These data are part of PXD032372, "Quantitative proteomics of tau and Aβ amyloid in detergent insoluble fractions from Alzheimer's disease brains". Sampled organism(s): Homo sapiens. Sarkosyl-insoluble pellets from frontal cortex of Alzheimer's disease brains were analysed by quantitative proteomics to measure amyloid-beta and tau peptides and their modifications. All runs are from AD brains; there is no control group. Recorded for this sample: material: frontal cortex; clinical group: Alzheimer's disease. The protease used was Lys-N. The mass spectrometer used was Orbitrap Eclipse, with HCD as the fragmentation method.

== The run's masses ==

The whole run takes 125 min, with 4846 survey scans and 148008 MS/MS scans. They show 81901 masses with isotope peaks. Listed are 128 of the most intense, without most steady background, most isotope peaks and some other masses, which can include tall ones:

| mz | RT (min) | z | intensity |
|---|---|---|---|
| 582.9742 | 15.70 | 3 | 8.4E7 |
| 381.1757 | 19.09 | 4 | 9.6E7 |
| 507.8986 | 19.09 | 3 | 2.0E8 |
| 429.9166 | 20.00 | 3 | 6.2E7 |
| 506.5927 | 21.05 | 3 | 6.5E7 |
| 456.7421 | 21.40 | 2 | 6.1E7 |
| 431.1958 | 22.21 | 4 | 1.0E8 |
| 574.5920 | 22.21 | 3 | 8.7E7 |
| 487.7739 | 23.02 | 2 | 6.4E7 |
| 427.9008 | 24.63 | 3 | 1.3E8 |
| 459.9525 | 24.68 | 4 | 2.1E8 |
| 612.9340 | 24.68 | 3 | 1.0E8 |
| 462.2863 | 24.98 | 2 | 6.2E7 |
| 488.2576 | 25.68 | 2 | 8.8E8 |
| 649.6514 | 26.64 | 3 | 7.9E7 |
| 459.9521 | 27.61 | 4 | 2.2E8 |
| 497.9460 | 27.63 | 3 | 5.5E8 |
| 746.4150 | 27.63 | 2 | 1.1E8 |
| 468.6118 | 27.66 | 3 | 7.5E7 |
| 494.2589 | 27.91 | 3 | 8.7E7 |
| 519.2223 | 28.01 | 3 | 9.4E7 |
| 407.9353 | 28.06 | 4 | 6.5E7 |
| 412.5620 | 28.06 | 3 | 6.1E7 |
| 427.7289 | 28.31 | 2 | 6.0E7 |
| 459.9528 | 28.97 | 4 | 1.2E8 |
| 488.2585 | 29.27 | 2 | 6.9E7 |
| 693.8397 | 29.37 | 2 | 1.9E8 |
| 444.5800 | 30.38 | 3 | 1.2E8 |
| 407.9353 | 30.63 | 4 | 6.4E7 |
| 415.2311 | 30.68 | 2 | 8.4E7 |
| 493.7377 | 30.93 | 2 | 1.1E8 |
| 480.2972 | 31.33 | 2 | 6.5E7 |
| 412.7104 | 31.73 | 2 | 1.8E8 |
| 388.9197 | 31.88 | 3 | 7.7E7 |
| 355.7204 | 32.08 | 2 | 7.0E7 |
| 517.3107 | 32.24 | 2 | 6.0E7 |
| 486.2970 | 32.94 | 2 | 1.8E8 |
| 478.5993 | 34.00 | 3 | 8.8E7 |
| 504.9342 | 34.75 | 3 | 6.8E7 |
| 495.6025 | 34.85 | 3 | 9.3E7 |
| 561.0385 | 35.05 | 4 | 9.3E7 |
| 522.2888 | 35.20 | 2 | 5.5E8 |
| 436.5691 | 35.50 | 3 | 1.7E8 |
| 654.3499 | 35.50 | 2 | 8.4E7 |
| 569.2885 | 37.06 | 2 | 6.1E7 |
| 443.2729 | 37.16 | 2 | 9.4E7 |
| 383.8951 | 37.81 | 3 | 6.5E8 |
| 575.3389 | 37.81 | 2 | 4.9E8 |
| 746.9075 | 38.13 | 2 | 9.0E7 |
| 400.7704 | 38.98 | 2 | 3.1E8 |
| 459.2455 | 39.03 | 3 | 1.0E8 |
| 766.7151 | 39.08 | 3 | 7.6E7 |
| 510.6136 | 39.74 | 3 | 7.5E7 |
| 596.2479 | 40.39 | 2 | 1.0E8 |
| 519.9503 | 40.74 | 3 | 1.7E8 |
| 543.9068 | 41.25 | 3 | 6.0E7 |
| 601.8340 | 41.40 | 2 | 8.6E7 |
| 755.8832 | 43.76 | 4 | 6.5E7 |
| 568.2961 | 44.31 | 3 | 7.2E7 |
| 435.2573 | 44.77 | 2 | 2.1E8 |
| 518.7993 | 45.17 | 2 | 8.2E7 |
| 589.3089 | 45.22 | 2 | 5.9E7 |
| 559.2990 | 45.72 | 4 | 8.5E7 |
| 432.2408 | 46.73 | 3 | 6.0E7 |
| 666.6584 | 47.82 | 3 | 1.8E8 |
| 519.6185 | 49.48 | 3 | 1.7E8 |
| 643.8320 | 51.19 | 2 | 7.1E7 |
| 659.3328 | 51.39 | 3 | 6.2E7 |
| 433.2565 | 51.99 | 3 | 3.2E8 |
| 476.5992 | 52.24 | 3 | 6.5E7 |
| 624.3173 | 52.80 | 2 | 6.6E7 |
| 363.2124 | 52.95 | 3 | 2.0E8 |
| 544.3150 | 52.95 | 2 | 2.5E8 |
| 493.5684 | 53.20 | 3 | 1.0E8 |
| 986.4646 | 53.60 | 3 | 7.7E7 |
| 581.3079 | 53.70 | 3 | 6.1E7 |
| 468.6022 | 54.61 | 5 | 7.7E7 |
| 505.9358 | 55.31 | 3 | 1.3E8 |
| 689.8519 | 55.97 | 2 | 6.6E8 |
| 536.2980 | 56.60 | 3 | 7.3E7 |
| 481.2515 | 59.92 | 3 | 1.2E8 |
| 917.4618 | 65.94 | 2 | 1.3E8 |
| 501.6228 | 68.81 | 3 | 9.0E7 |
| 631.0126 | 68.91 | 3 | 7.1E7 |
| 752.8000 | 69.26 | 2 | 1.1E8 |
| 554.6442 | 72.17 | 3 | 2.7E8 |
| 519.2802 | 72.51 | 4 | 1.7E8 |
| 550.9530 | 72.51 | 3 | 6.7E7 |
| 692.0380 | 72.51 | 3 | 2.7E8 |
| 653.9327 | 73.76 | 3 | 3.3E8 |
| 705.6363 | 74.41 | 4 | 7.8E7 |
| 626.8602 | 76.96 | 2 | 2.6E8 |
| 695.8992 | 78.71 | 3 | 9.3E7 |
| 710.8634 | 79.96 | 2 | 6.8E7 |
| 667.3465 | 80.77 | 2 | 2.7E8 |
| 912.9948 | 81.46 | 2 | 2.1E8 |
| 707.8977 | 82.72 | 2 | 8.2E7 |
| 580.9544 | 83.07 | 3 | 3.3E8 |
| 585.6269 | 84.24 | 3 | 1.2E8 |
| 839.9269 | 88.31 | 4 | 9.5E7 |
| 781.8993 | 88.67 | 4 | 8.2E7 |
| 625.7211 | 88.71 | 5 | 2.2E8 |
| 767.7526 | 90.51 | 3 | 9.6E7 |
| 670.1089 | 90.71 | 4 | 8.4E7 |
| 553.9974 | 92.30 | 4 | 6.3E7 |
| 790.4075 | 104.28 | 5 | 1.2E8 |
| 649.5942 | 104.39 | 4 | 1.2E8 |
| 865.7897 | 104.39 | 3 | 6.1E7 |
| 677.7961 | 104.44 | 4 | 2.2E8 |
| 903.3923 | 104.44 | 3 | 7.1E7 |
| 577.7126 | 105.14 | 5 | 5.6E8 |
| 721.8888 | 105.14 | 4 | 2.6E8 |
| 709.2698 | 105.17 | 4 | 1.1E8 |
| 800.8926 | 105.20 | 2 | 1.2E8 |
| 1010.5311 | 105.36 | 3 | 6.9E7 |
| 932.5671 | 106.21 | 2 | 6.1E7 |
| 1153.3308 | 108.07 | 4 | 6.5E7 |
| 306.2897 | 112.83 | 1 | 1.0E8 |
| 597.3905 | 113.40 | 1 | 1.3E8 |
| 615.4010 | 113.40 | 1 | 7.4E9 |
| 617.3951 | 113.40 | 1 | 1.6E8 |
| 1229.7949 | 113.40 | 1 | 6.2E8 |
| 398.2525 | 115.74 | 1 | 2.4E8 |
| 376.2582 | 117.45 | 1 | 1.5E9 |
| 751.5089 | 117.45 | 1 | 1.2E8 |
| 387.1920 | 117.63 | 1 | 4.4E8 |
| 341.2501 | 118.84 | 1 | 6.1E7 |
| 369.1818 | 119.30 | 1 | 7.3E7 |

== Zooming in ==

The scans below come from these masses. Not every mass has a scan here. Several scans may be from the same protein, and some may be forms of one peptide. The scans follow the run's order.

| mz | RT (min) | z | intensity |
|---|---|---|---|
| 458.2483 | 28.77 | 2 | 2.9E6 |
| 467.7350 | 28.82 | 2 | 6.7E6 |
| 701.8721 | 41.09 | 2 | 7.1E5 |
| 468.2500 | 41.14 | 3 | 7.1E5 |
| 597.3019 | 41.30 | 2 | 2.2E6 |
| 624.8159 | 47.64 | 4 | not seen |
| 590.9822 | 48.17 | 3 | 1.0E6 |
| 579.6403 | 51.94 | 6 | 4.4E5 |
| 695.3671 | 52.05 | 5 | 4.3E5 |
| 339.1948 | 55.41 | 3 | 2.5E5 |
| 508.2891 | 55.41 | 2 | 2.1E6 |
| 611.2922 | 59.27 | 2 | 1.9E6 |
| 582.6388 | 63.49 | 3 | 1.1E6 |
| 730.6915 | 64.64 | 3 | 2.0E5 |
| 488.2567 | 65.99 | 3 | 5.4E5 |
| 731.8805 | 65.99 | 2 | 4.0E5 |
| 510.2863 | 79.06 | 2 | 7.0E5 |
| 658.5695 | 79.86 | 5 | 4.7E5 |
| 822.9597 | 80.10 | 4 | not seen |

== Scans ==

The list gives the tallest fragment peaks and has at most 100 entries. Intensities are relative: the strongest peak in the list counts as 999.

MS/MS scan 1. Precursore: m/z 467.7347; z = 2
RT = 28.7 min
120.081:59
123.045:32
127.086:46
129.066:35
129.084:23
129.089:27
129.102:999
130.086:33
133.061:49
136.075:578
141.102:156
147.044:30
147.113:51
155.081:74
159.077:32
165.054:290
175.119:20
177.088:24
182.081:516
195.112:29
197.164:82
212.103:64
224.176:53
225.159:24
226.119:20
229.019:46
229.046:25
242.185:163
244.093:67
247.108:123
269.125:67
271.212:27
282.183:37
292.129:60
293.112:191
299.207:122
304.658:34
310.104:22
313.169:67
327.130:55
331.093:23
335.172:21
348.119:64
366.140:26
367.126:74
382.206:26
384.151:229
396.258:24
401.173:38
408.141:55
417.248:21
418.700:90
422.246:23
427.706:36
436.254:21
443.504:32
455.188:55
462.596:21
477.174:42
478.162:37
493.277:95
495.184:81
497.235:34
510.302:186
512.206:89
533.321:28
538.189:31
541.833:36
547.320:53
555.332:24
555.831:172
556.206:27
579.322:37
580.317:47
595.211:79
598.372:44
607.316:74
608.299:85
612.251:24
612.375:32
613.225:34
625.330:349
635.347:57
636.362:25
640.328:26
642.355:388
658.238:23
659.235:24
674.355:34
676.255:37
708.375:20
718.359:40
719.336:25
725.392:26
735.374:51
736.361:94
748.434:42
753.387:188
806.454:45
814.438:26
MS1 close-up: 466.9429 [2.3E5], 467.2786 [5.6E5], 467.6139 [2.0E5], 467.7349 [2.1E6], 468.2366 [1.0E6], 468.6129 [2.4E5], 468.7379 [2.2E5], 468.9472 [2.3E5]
Explained peaks: 136.075 (imm Y) | 182.081 (y1) | 224.176 (b2-18) | 225.159 (b2-17) | 242.185 (b2) | 269.125 (int. GPN) | 271.212 (a3) | 282.183 (b3-17) | 292.129 (y2-18) | 293.112 (y2-17) | 299.207 (b3) | 304.658 (b6-17(2+)) | 313.169 (b6(2+)) | 327.130 (int. PND) | 382.206 (int. LGPN) | 384.151 (int. GPND) | 396.258 (b4) | 408.141 (y3-17) | 455.188 (int. PNDQ) | 493.277 (b5-17) | 510.302 (b5) | 607.316 (b6-18) | 608.299 (b6-17) | 625.330 (b6) | 676.255 (y6-17) | 725.392 (a7) | 735.374 (b7-18) | 736.361 (b7-17) | 753.387 (b7)
What it could be:
1. KLGPNDQY - near certain

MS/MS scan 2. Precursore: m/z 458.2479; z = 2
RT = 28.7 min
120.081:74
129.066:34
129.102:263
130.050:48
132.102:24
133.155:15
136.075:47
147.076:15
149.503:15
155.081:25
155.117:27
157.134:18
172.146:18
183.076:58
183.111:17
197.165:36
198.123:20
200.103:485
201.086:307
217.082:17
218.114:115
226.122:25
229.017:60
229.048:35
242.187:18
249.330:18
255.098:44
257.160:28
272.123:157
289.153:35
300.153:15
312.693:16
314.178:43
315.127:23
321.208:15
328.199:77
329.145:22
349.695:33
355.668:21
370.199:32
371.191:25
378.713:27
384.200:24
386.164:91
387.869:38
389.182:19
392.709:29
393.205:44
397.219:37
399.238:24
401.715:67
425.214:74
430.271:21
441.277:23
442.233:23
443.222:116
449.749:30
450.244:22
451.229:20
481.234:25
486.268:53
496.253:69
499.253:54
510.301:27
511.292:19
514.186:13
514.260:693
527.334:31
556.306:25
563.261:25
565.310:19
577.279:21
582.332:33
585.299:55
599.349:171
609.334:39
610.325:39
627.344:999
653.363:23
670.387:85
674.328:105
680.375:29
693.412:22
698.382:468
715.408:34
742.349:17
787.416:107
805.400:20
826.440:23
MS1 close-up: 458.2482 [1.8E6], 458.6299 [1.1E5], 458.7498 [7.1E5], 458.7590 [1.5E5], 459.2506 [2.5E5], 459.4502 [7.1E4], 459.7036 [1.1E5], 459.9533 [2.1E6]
Explained peaks: 129.066 (int. GA) | 200.103 (y2-18) | 201.086 (y2-17) | 218.114 (y2) | 257.160 (b3) | 272.123 (y3-17) | 289.153 (y3) | 300.153 (int. DAI) | 314.178 (b7(2+)) | 315.127 (int. GAAD) | 328.199 (b4) | 329.145 (int. AADA) | 349.695 (b8(2+)) | 371.191 (int. ADAI) | 425.214 (b5-18) | 443.222 (b5) | 486.268 (a6) | 496.253 (b6-18) | 514.260 (b6) | 599.349 (a7) | 609.334 (b7-18) | 610.325 (b7-17) | 627.344 (b7) | 670.387 (a8) | 680.375 (b8-18) | 698.382 (b8) | 826.440 (b9)
What it could be:
1. KGAADAIAQA - near certain

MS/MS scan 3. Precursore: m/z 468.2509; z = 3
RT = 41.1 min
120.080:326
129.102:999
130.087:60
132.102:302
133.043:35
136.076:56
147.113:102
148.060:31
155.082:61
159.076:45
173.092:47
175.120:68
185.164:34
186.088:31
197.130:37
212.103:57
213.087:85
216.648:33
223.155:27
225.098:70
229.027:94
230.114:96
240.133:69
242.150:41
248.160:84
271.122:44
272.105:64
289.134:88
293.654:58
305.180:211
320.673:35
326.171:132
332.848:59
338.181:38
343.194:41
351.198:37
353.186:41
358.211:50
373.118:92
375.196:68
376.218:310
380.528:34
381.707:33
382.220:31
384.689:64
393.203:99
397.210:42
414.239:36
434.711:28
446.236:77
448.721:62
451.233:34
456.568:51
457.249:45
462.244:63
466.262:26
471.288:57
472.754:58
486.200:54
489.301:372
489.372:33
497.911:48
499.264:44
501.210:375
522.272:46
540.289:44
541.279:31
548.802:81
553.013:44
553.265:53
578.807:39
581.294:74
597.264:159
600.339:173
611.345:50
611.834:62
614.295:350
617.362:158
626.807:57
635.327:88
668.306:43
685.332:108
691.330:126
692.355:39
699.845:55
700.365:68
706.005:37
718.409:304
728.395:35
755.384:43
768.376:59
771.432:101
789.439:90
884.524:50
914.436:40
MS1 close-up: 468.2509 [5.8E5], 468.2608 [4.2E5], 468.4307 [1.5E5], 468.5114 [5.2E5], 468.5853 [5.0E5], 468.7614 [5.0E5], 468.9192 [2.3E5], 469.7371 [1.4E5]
Explained peaks: 129.102 (y1-18) | 130.087 (y1-17) | 133.043 (imm C(cam)) | 147.113 (y1) | 155.082 (int. AT-18) | 159.076 (int. GT) | 173.092 (int. AT) | 212.103 (int. TQ-18) | 213.087 (int. PD) | 230.114 (int. TQ) | 242.150 (int. QL) | 248.160 (y2) | 271.122 (b2-18) | 272.105 (b2-17) | 289.134 (b2) | 305.180 (y3) | 326.171 (int. PDI) | 343.194 (int. TQL) | 351.198 (y7-17(2+)) | 358.211 (y4-18) | 373.118 (int. C[+57.0215]PD) | 376.218 (y4) | 384.689 (b7-18(2+)) | 397.210 (int. PDIA) | 448.721 (b8-18(2+)) | 462.244 (p-18(3+)) | 471.288 (y5-18) | 486.200 (int. C[+57.0215]PDI) | 489.301 (y5) | 501.210 (b4) | 548.802 (y11-18(2+)) | 597.264 (b5-17) | 600.339 (y6-17) | 614.295 (b5) | 617.362 (y6) | 668.306 (b6-17) | 685.332 (b6) | 718.409 (y7) | 768.376 (b7-18) | 771.432 (y8-18) | 789.439 (y8) | 884.524 (y9-18) | 914.436 (b8)
What it could be:
1. KC[+57.0215]PDIATQLAGTK - near certain

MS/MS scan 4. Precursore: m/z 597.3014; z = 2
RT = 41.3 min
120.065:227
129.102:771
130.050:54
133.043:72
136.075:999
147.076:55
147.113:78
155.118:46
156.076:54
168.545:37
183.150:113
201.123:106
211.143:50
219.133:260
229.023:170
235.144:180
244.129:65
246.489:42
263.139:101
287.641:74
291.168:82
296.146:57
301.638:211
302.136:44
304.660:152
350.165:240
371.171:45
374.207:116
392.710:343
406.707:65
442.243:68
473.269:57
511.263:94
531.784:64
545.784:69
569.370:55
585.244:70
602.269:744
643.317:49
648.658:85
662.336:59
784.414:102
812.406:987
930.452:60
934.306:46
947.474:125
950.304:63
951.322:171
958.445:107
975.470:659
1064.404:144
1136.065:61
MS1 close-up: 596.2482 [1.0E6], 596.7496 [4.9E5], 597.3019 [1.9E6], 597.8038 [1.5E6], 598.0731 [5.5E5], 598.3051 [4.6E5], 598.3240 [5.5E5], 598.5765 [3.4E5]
Explained peaks: 120.065 (y1) | 133.043 (imm C(cam)) | 136.075 (imm Y) | 183.150 (int. PL-28) | 201.123 (y2-18) | 211.143 (int. PL) | 219.133 (y2) | 235.144 (int. YV-28) | 263.139 (int. YV) | 301.638 (b5(2+)) | 350.165 (b6(2+)) | 371.171 (int. C[+57.0215]PL) | 374.207 (int. PLY) | 406.707 (b7(2+)) | 442.243 (b4) | 585.244 (b5-17) | 602.269 (b5) | 784.414 (a7) | 812.406 (b7) | 947.474 (a8) | 958.445 (b8-17) | 975.470 (b8)
What it could be:
1. KQANC[+57.0215]PLYVT - near certain

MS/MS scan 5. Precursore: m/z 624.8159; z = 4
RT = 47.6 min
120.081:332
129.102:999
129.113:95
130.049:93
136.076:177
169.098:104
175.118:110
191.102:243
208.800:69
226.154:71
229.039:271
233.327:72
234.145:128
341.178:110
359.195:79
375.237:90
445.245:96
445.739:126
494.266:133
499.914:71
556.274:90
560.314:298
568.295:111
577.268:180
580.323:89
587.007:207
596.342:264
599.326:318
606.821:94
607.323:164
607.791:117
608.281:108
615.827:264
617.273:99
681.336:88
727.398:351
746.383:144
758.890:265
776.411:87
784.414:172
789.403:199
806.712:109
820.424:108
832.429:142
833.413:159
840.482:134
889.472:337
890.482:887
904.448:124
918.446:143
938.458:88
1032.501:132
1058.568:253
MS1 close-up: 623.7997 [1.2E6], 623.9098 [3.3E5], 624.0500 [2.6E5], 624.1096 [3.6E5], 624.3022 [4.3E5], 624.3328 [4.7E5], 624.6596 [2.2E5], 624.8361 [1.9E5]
Explained peaks: 120.081 (imm F) | 129.102 (b2(2+)) | 129.113 (imm R) | 175.118 (y1) | 375.237 (y3) | 560.314 (y5) | 596.342 (b5-18) | 746.383 (y7) | 758.890 (b14(2+)) | 784.414 (y15(2+)) | 832.429 (b15(2+)) | 833.413 (y8) | 904.448 (b17(2+))
What it could be:
1. KKVEEDEAGGRFVAFSGEGQSLR - very likely

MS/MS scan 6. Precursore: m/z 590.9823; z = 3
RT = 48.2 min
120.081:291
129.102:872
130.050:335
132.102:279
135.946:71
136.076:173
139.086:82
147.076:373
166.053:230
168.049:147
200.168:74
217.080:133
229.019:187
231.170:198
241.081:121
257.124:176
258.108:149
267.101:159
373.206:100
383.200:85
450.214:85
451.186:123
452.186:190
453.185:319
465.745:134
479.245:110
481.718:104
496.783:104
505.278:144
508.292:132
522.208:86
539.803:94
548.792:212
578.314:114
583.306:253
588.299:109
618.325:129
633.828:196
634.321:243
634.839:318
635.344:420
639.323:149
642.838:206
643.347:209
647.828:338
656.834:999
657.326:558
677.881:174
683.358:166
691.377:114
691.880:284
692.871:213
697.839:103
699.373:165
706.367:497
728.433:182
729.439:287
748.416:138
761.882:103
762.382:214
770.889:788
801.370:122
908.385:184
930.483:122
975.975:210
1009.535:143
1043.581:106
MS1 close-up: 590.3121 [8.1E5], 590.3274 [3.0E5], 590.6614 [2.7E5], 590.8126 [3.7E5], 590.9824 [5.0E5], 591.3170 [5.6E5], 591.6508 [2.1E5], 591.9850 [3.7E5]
Explained peaks: 132.102 (y1) | 231.170 (y2) | 505.278 (b10(2+)) | 548.792 (b11(2+)) | 583.306 (b12-18(2+)) | 647.828 (b13-18(2+)) | 656.834 (b13(2+)) | 706.367 (b14(2+)) | 761.882 (b15-18(2+)) | 762.382 (y7) | 770.889 (b15(2+))
What it could be:
1. KRQAQSPGGVSSEVEVL - very likely

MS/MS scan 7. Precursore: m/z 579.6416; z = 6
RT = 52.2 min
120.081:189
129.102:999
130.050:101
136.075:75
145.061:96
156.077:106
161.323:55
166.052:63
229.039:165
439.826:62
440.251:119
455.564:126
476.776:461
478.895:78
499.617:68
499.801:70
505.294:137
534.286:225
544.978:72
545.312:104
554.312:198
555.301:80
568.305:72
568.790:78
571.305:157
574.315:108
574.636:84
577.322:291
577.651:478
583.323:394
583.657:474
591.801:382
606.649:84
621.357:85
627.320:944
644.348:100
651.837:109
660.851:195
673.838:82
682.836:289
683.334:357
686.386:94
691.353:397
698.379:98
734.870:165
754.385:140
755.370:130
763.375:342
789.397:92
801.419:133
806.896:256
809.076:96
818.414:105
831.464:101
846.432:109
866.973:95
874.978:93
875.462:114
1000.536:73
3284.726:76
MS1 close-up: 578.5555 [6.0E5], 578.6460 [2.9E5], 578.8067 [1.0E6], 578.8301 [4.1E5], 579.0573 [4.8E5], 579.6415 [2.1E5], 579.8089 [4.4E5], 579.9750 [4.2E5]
Explained peaks: 120.081 (imm F) | 130.050 (y1-17) | 145.061 (int. SG) | 476.776 (y8(2+)) | 505.294 (b14(3+)) | 534.286 (y9(2+)) | 554.312 (b15(3+)) | 583.323 (b16(3+)) | 583.657 (b16(3+) isotope) | 591.801 (y10(2+)) | 627.320 (y11(2+)) | 682.836 (y12-17(2+)) | 683.334 (y12-17(2+) isotope) | 691.353 (y12(2+)) | 734.870 (y13(2+)) | 763.375 (y14(2+)) | 806.896 (y15(2+))
What it could be:
1. KISVPPVRNLHQSGFSLSGSQADDHIARRTAQ - very likely

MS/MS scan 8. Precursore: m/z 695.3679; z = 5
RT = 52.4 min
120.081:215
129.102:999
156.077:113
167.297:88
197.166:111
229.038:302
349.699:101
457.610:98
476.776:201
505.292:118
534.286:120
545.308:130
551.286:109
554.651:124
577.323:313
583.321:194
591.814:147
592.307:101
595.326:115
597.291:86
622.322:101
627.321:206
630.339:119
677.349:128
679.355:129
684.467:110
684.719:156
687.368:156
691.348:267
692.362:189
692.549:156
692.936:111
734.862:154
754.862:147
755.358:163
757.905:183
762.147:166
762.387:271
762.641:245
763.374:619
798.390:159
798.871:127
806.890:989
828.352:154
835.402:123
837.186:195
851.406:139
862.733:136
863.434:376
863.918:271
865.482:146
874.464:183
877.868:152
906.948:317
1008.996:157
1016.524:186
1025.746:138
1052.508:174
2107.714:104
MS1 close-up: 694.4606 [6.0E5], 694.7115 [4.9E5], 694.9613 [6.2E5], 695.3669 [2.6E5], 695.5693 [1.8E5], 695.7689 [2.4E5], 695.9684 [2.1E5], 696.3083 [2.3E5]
The same neutral mass as scan 7, at another charge and at about the same time. Shared peaks include that scan's b16(3+), y8(2+), y9(2+), y11(2+), y12(2+), y13(2+), y14(2+) and y15(2+).
Explained peaks: 120.081 (imm F) | 476.776 (y8(2+)) | 505.292 (b14(3+)) | 534.286 (y9(2+)) | 583.321 (b16(3+)) | 627.321 (y11(2+)) | 691.348 (y12(2+)) | 734.862 (y13(2+)) | 754.862 (y14-17(2+)) | 755.358 (y14-17(2+) isotope) | 763.374 (y14(2+)) | 806.890 (y15(2+)) | 863.434 (y16(2+)) | 865.482 (b16-18(2+)) | 906.948 (y17(2+)) | 1008.996 (y19(2+)) | 1052.508 (y20(2+))
What it could be:
1. KISVPPVRNLHQSGFSLSGSQADDHIARRTAQ - very likely

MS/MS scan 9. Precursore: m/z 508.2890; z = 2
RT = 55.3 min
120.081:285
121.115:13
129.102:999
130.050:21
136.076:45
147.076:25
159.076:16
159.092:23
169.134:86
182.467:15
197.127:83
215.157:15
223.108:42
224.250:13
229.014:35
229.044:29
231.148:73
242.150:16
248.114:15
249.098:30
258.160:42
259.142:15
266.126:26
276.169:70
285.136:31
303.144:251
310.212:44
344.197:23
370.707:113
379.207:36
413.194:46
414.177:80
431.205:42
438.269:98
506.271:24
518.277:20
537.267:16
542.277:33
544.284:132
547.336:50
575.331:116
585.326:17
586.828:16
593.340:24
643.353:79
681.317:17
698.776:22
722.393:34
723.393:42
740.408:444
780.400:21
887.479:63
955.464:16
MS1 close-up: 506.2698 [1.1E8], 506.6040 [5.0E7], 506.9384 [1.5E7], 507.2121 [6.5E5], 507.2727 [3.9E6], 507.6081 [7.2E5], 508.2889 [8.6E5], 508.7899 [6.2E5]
Explained peaks: 120.081 (imm F) | 169.134 (int. PV-28) | 197.127 (int. PV) | 242.150 (int. IQ) | 258.160 (b2-18) | 259.142 (b2-17) | 266.126 (int. QH) | 276.169 (b2) | 285.136 (y2-18) | 303.144 (y2) | 310.212 (int. PVI) | 344.197 (int. FPV) | 370.707 (y6(2+)) | 379.207 (int. IQH) | 413.194 (y3-18) | 414.177 (y3-17) | 431.205 (y3) | 438.269 (int. PVIQ) | 544.284 (y4) | 575.331 (int. PVIQH) | 643.353 (y5) | 740.408 (y6) | 887.479 (y7)
What it could be:
1. KFPVIQHF - near certain

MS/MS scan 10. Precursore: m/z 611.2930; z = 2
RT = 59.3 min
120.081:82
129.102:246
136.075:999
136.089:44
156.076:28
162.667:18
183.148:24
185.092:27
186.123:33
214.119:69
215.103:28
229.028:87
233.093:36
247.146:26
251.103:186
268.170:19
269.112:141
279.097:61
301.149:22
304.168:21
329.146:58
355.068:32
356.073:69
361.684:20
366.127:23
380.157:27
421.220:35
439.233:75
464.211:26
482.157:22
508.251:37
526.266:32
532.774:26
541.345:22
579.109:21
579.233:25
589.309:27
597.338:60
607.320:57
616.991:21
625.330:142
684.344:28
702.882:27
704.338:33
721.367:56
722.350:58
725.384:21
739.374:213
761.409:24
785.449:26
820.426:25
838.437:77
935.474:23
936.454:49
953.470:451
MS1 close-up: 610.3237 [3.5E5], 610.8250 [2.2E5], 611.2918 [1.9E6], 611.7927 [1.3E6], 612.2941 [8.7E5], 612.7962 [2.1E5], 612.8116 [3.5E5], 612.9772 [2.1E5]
Explained peaks: 120.081 (imm F) | 136.075 (imm Y) | 186.123 (int. VN-28) | 214.119 (int. VN) | 215.103 (int. VD) | 251.103 (y2-18) | 269.112 (y2) | 279.097 (int. DY) | 301.149 (int. SVN) | 304.168 (b5-18(2+)) | 329.146 (int. NVD) | 366.127 (y3-18) | 421.220 (b3-18) | 439.233 (b3) | 464.211 (int. YSVN) | 508.251 (b4-18) | 526.266 (b4) | 579.233 (y5-18) | 597.338 (a5) | 607.320 (b5-18) | 625.330 (b5) | 721.367 (b6-18) | 722.350 (b6-17) | 739.374 (b6) | 820.426 (b7-18) | 838.437 (b7) | 936.454 (b8-17) | 953.470 (b8)
What it could be:
1. KFYSVNVDYS - near certain

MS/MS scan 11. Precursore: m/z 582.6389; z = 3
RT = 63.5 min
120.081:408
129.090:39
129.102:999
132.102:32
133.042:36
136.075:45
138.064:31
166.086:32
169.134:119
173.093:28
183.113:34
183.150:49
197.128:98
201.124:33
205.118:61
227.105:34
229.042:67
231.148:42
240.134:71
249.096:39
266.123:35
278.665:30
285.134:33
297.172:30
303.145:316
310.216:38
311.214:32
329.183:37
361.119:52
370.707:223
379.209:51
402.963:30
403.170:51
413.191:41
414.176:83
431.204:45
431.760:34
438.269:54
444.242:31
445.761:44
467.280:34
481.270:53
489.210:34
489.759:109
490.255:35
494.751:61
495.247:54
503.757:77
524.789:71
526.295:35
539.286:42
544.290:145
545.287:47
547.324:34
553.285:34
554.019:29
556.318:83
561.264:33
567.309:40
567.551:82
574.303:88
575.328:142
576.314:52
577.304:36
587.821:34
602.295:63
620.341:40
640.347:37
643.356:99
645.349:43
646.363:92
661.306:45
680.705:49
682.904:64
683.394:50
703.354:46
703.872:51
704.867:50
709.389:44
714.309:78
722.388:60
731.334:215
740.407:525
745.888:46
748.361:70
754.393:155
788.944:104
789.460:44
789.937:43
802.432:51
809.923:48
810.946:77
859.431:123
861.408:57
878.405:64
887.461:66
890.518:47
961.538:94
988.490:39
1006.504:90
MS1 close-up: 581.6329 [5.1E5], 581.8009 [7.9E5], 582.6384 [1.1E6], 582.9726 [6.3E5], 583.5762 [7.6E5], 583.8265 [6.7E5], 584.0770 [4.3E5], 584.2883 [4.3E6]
Relative to scan 9, the neutral mass is about 730.33 Da heavier. Recurring here: that scan's y2, y3, y4, y5, y6 and y6(2+). Shifted by that mass: scan 9's b2 to 1006.504 (b8 here).
Explained peaks: 120.081 (imm F) | 133.042 (imm C(cam)) | 166.086 (y1) | 183.113 (b2-17) | 285.134 (y2-18) | 303.145 (y2) | 329.183 (b3) | 361.119 (int. AEC[+57.0215]) | 370.707 (y6(2+)) | 379.209 (int. IQH) | 413.191 (y3-18) | 414.176 (y3-17) | 431.204 (y3) | 438.269 (int. PVIQ) | 444.242 (y7(2+)) | 489.210 (b4) | 494.751 (b8-18(2+)) | 495.247 (b8-17(2+)) | 503.757 (b8(2+)) | 544.290 (y4) | 574.303 (a5) | 575.328 (int. PVIQH) | 602.295 (b5) | 620.341 (y10-18(2+)) | 643.356 (y5) | 714.309 (b6-17) | 722.388 (b12(2+)) | 731.334 (b6) | 740.407 (y6) | 859.431 (b7) | 988.490 (b8-18) | 1006.504 (b8)
What it could be:
1. KAEC[+57.0215]LEKFPVIQHF - near certain

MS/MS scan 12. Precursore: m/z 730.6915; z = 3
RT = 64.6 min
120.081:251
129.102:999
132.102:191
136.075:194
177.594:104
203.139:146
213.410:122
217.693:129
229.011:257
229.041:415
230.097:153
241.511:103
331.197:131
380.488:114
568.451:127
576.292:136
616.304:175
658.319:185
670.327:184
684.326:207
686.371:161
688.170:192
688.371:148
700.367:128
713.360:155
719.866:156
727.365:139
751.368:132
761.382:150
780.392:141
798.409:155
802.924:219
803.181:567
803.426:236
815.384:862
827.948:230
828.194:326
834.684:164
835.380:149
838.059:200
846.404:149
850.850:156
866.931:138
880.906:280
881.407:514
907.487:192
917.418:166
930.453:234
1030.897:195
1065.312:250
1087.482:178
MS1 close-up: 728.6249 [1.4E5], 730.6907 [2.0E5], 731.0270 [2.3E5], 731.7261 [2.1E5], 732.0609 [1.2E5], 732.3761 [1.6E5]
Explained peaks: 132.102 (y1) | 136.075 (imm Y) | 203.139 (y2) | 331.197 (y3) | 815.384 (b15(2+)) | 880.906 (b16(2+)) | 881.407 (b16(2+) isotope)
What it could be:
1. KPQREGGGNNLYGEEMVQAL - very likely

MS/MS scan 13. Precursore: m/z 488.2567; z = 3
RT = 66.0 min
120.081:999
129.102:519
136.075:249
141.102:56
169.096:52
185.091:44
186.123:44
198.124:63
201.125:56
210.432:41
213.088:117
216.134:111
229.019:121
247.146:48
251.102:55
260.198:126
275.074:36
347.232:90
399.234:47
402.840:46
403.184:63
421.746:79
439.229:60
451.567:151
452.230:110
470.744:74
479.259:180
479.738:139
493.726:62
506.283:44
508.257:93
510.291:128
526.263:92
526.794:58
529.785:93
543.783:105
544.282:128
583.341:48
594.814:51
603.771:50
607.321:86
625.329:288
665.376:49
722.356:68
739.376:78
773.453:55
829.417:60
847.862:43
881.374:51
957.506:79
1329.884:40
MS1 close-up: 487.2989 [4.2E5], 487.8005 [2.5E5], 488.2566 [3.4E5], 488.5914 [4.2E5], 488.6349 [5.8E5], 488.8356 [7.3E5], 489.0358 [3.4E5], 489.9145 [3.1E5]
Relative to scan 10, the neutral mass is about 241.18 Da heavier. The peaks in common include scan 10's b3, b4, b5 and b6. Moved by the same mass: that scan's y2 to 510.291 (y4 here).
Explained peaks: 120.081 (imm F) | 136.075 (imm Y) | 198.124 (int. SK-18) | 216.134 (int. SK) | 251.102 (int. YS) | 260.198 (y2) | 347.232 (y3) | 439.229 (b3) | 508.257 (b4-18) | 510.291 (y4) | 526.263 (b4) | 607.321 (b5-18) | 625.329 (b5) | 722.356 (b6-17) | 739.376 (b6)
What it could be:
1. KFYSVNVDYSKL - near certain

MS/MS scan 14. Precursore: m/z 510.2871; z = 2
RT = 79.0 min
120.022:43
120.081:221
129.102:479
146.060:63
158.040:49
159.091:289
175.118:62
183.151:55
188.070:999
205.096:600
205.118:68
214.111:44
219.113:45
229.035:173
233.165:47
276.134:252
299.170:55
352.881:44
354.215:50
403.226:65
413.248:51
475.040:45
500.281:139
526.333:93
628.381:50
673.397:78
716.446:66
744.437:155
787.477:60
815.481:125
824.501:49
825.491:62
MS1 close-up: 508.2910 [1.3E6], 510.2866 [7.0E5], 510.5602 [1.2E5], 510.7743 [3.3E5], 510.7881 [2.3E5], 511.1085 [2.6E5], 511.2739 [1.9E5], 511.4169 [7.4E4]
Explained peaks: 120.081 (imm F) | 159.091 (imm W) | 205.096 (y1) | 276.134 (y2) | 299.170 (int. GQL) | 413.248 (b4) | 526.333 (b5) | 673.397 (b6) | 716.446 (a7) | 744.437 (b7) | 787.477 (a8) | 815.481 (b8)
What it could be:
1. KVGQLFAAW - likely
2. KVGQIFAAW - long shot
The sequence fits with Ile and with Leu.

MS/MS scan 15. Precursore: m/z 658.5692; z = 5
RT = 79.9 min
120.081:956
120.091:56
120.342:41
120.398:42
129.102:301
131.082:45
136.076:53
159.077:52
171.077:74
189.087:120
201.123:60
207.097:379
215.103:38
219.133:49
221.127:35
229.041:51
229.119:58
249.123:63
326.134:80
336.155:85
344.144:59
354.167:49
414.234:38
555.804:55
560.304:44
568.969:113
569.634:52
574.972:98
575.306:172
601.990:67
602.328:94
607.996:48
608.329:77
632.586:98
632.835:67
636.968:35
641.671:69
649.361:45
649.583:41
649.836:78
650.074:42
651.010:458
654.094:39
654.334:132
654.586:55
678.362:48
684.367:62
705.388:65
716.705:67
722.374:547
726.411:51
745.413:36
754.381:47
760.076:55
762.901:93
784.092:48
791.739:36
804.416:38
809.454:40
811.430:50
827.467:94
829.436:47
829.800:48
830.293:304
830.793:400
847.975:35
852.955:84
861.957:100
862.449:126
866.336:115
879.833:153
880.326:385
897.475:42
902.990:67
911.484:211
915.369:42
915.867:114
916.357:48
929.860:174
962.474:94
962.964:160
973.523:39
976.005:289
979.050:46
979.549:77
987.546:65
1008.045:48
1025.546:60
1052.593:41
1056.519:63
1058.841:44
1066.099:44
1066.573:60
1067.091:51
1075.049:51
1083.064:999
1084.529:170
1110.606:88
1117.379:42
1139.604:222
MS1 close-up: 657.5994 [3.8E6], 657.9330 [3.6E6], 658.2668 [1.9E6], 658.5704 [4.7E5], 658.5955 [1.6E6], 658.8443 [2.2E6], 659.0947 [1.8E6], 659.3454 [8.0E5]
Explained peaks: 120.081 (b2-18(2+)) | 201.123 (y2-18) | 219.133 (y2) | 414.234 (b7(2+)) | 726.411 (b6) | 809.454 (b7-18) | 827.467 (b7) | 979.050 (y19(2+)) | 979.549 (y19(2+) isotope) | 1052.593 (y20(2+))
What it could be:
1. KQIEINTISASFGGLASRTPAVHRHVLSVLS - toss-up

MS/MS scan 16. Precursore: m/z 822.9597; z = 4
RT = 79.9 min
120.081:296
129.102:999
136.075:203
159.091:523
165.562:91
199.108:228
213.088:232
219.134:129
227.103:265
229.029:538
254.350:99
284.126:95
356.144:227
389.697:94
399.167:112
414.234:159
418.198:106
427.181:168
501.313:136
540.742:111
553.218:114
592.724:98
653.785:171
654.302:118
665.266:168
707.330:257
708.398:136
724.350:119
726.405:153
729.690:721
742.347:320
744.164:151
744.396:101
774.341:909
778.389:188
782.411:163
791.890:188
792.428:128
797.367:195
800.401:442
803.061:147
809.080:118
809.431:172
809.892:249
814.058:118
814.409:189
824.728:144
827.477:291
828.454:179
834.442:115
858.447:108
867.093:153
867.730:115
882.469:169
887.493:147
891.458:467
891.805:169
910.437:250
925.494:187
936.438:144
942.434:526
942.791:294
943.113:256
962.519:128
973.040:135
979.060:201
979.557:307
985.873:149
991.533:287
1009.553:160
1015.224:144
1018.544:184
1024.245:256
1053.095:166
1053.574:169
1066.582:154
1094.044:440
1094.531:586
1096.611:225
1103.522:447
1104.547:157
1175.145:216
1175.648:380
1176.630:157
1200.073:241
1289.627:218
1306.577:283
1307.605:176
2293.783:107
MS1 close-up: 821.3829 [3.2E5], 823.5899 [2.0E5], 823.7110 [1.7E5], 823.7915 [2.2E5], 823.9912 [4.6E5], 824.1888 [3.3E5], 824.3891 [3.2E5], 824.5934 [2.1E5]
Explained peaks: 120.081 (b2-18(2+)) | 219.134 (y2) | 414.234 (b7(2+)) | 708.398 (y13(2+)) | 726.405 (b6) | 827.477 (b7) | 979.060 (y19(2+)) | 979.557 (y19(2+) isotope) | 1009.553 (b9-18) | 1024.245 (b29(3+)) | 1175.145 (y23(2+)) | 1175.648 (y23(2+) isotope)
What it could be:
1. KQIEINTISASFGGLASRTPAVHRHVLSVLS - toss-up

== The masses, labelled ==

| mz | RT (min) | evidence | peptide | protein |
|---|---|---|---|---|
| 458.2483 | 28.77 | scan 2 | KGAADAIAQA | DPYSL4 |
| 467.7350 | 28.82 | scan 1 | KLGPNDQY | NDUFA4 |
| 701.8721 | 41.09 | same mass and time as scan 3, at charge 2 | KC[+57.0215]PDIATQLAGTK | GSS |
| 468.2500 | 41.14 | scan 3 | KC[+57.0215]PDIATQLAGTK | GSS |
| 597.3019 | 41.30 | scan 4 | KQANC[+57.0215]PLYVT | DPYSL4 |
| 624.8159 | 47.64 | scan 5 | KKVEEDEAGGRFVAFSGEGQSLR | UFD1 |
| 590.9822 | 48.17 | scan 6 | KRQAQSPGGVSSEVEVL | PPFIA3 |
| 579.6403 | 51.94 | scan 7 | KISVPPVRNLHQSGFSLSGSQADDHIARRTAQ | DPYSL4 |
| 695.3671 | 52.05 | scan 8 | KISVPPVRNLHQSGFSLSGSQADDHIARRTAQ | DPYSL4 |
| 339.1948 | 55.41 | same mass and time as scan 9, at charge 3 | KFPVIQHF | PTPA |
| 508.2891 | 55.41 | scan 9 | KFPVIQHF | PTPA |
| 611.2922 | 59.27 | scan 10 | KFYSVNVDYS | NDUFA4 |
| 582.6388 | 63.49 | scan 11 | KAEC[+57.0215]LEKFPVIQHF | PTPA |
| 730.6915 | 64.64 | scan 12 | KPQREGGGNNLYGEEMVQAL | GSS |
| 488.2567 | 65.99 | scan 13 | KFYSVNVDYSKL | NDUFA4 |
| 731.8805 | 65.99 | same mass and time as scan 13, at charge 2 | KFYSVNVDYSKL | NDUFA4 |
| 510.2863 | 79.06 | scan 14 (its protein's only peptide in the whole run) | KVGQLFAAW (I or L uncertain) | HAPLN4 (or a close relative) (rests on one peptide) |
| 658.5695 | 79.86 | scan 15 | KQIEINTISASFGGLASRTPAVHRHVLSVLS (uncertain) | GSS, if the peptide is right |
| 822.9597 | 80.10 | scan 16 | KQIEINTISASFGGLASRTPAVHRHVLSVLS (uncertain) | GSS, if the peptide is right |

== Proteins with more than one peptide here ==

- Scans 1, 10 and 13: 3 peptides of Cytochrome c oxidase subunit NDUFA4 (NDUFA4, O00483). These scans cover residues 55-74 of its 81 residues.
- Scans 2, 4, 7 and 8: 3 peptides of Dihydropyrimidinase-related protein 4 (DPYSL4, O14531). These scans cover residues 244-253, 258-267 and 525-556 of its 572 residues.
- Scans 3 and 12: 2 peptides of Glutathione synthetase (GSS, P48637). These scans cover residues 293-305 and 364-383 of its 474 residues. Scans 15 and 16 may belong here too.
- Scans 9 and 11: 2 peptides of Serine/threonine-protein phosphatase 2A activator (PTPA, Q15257). These scans cover residues 331-344 of its 358 residues.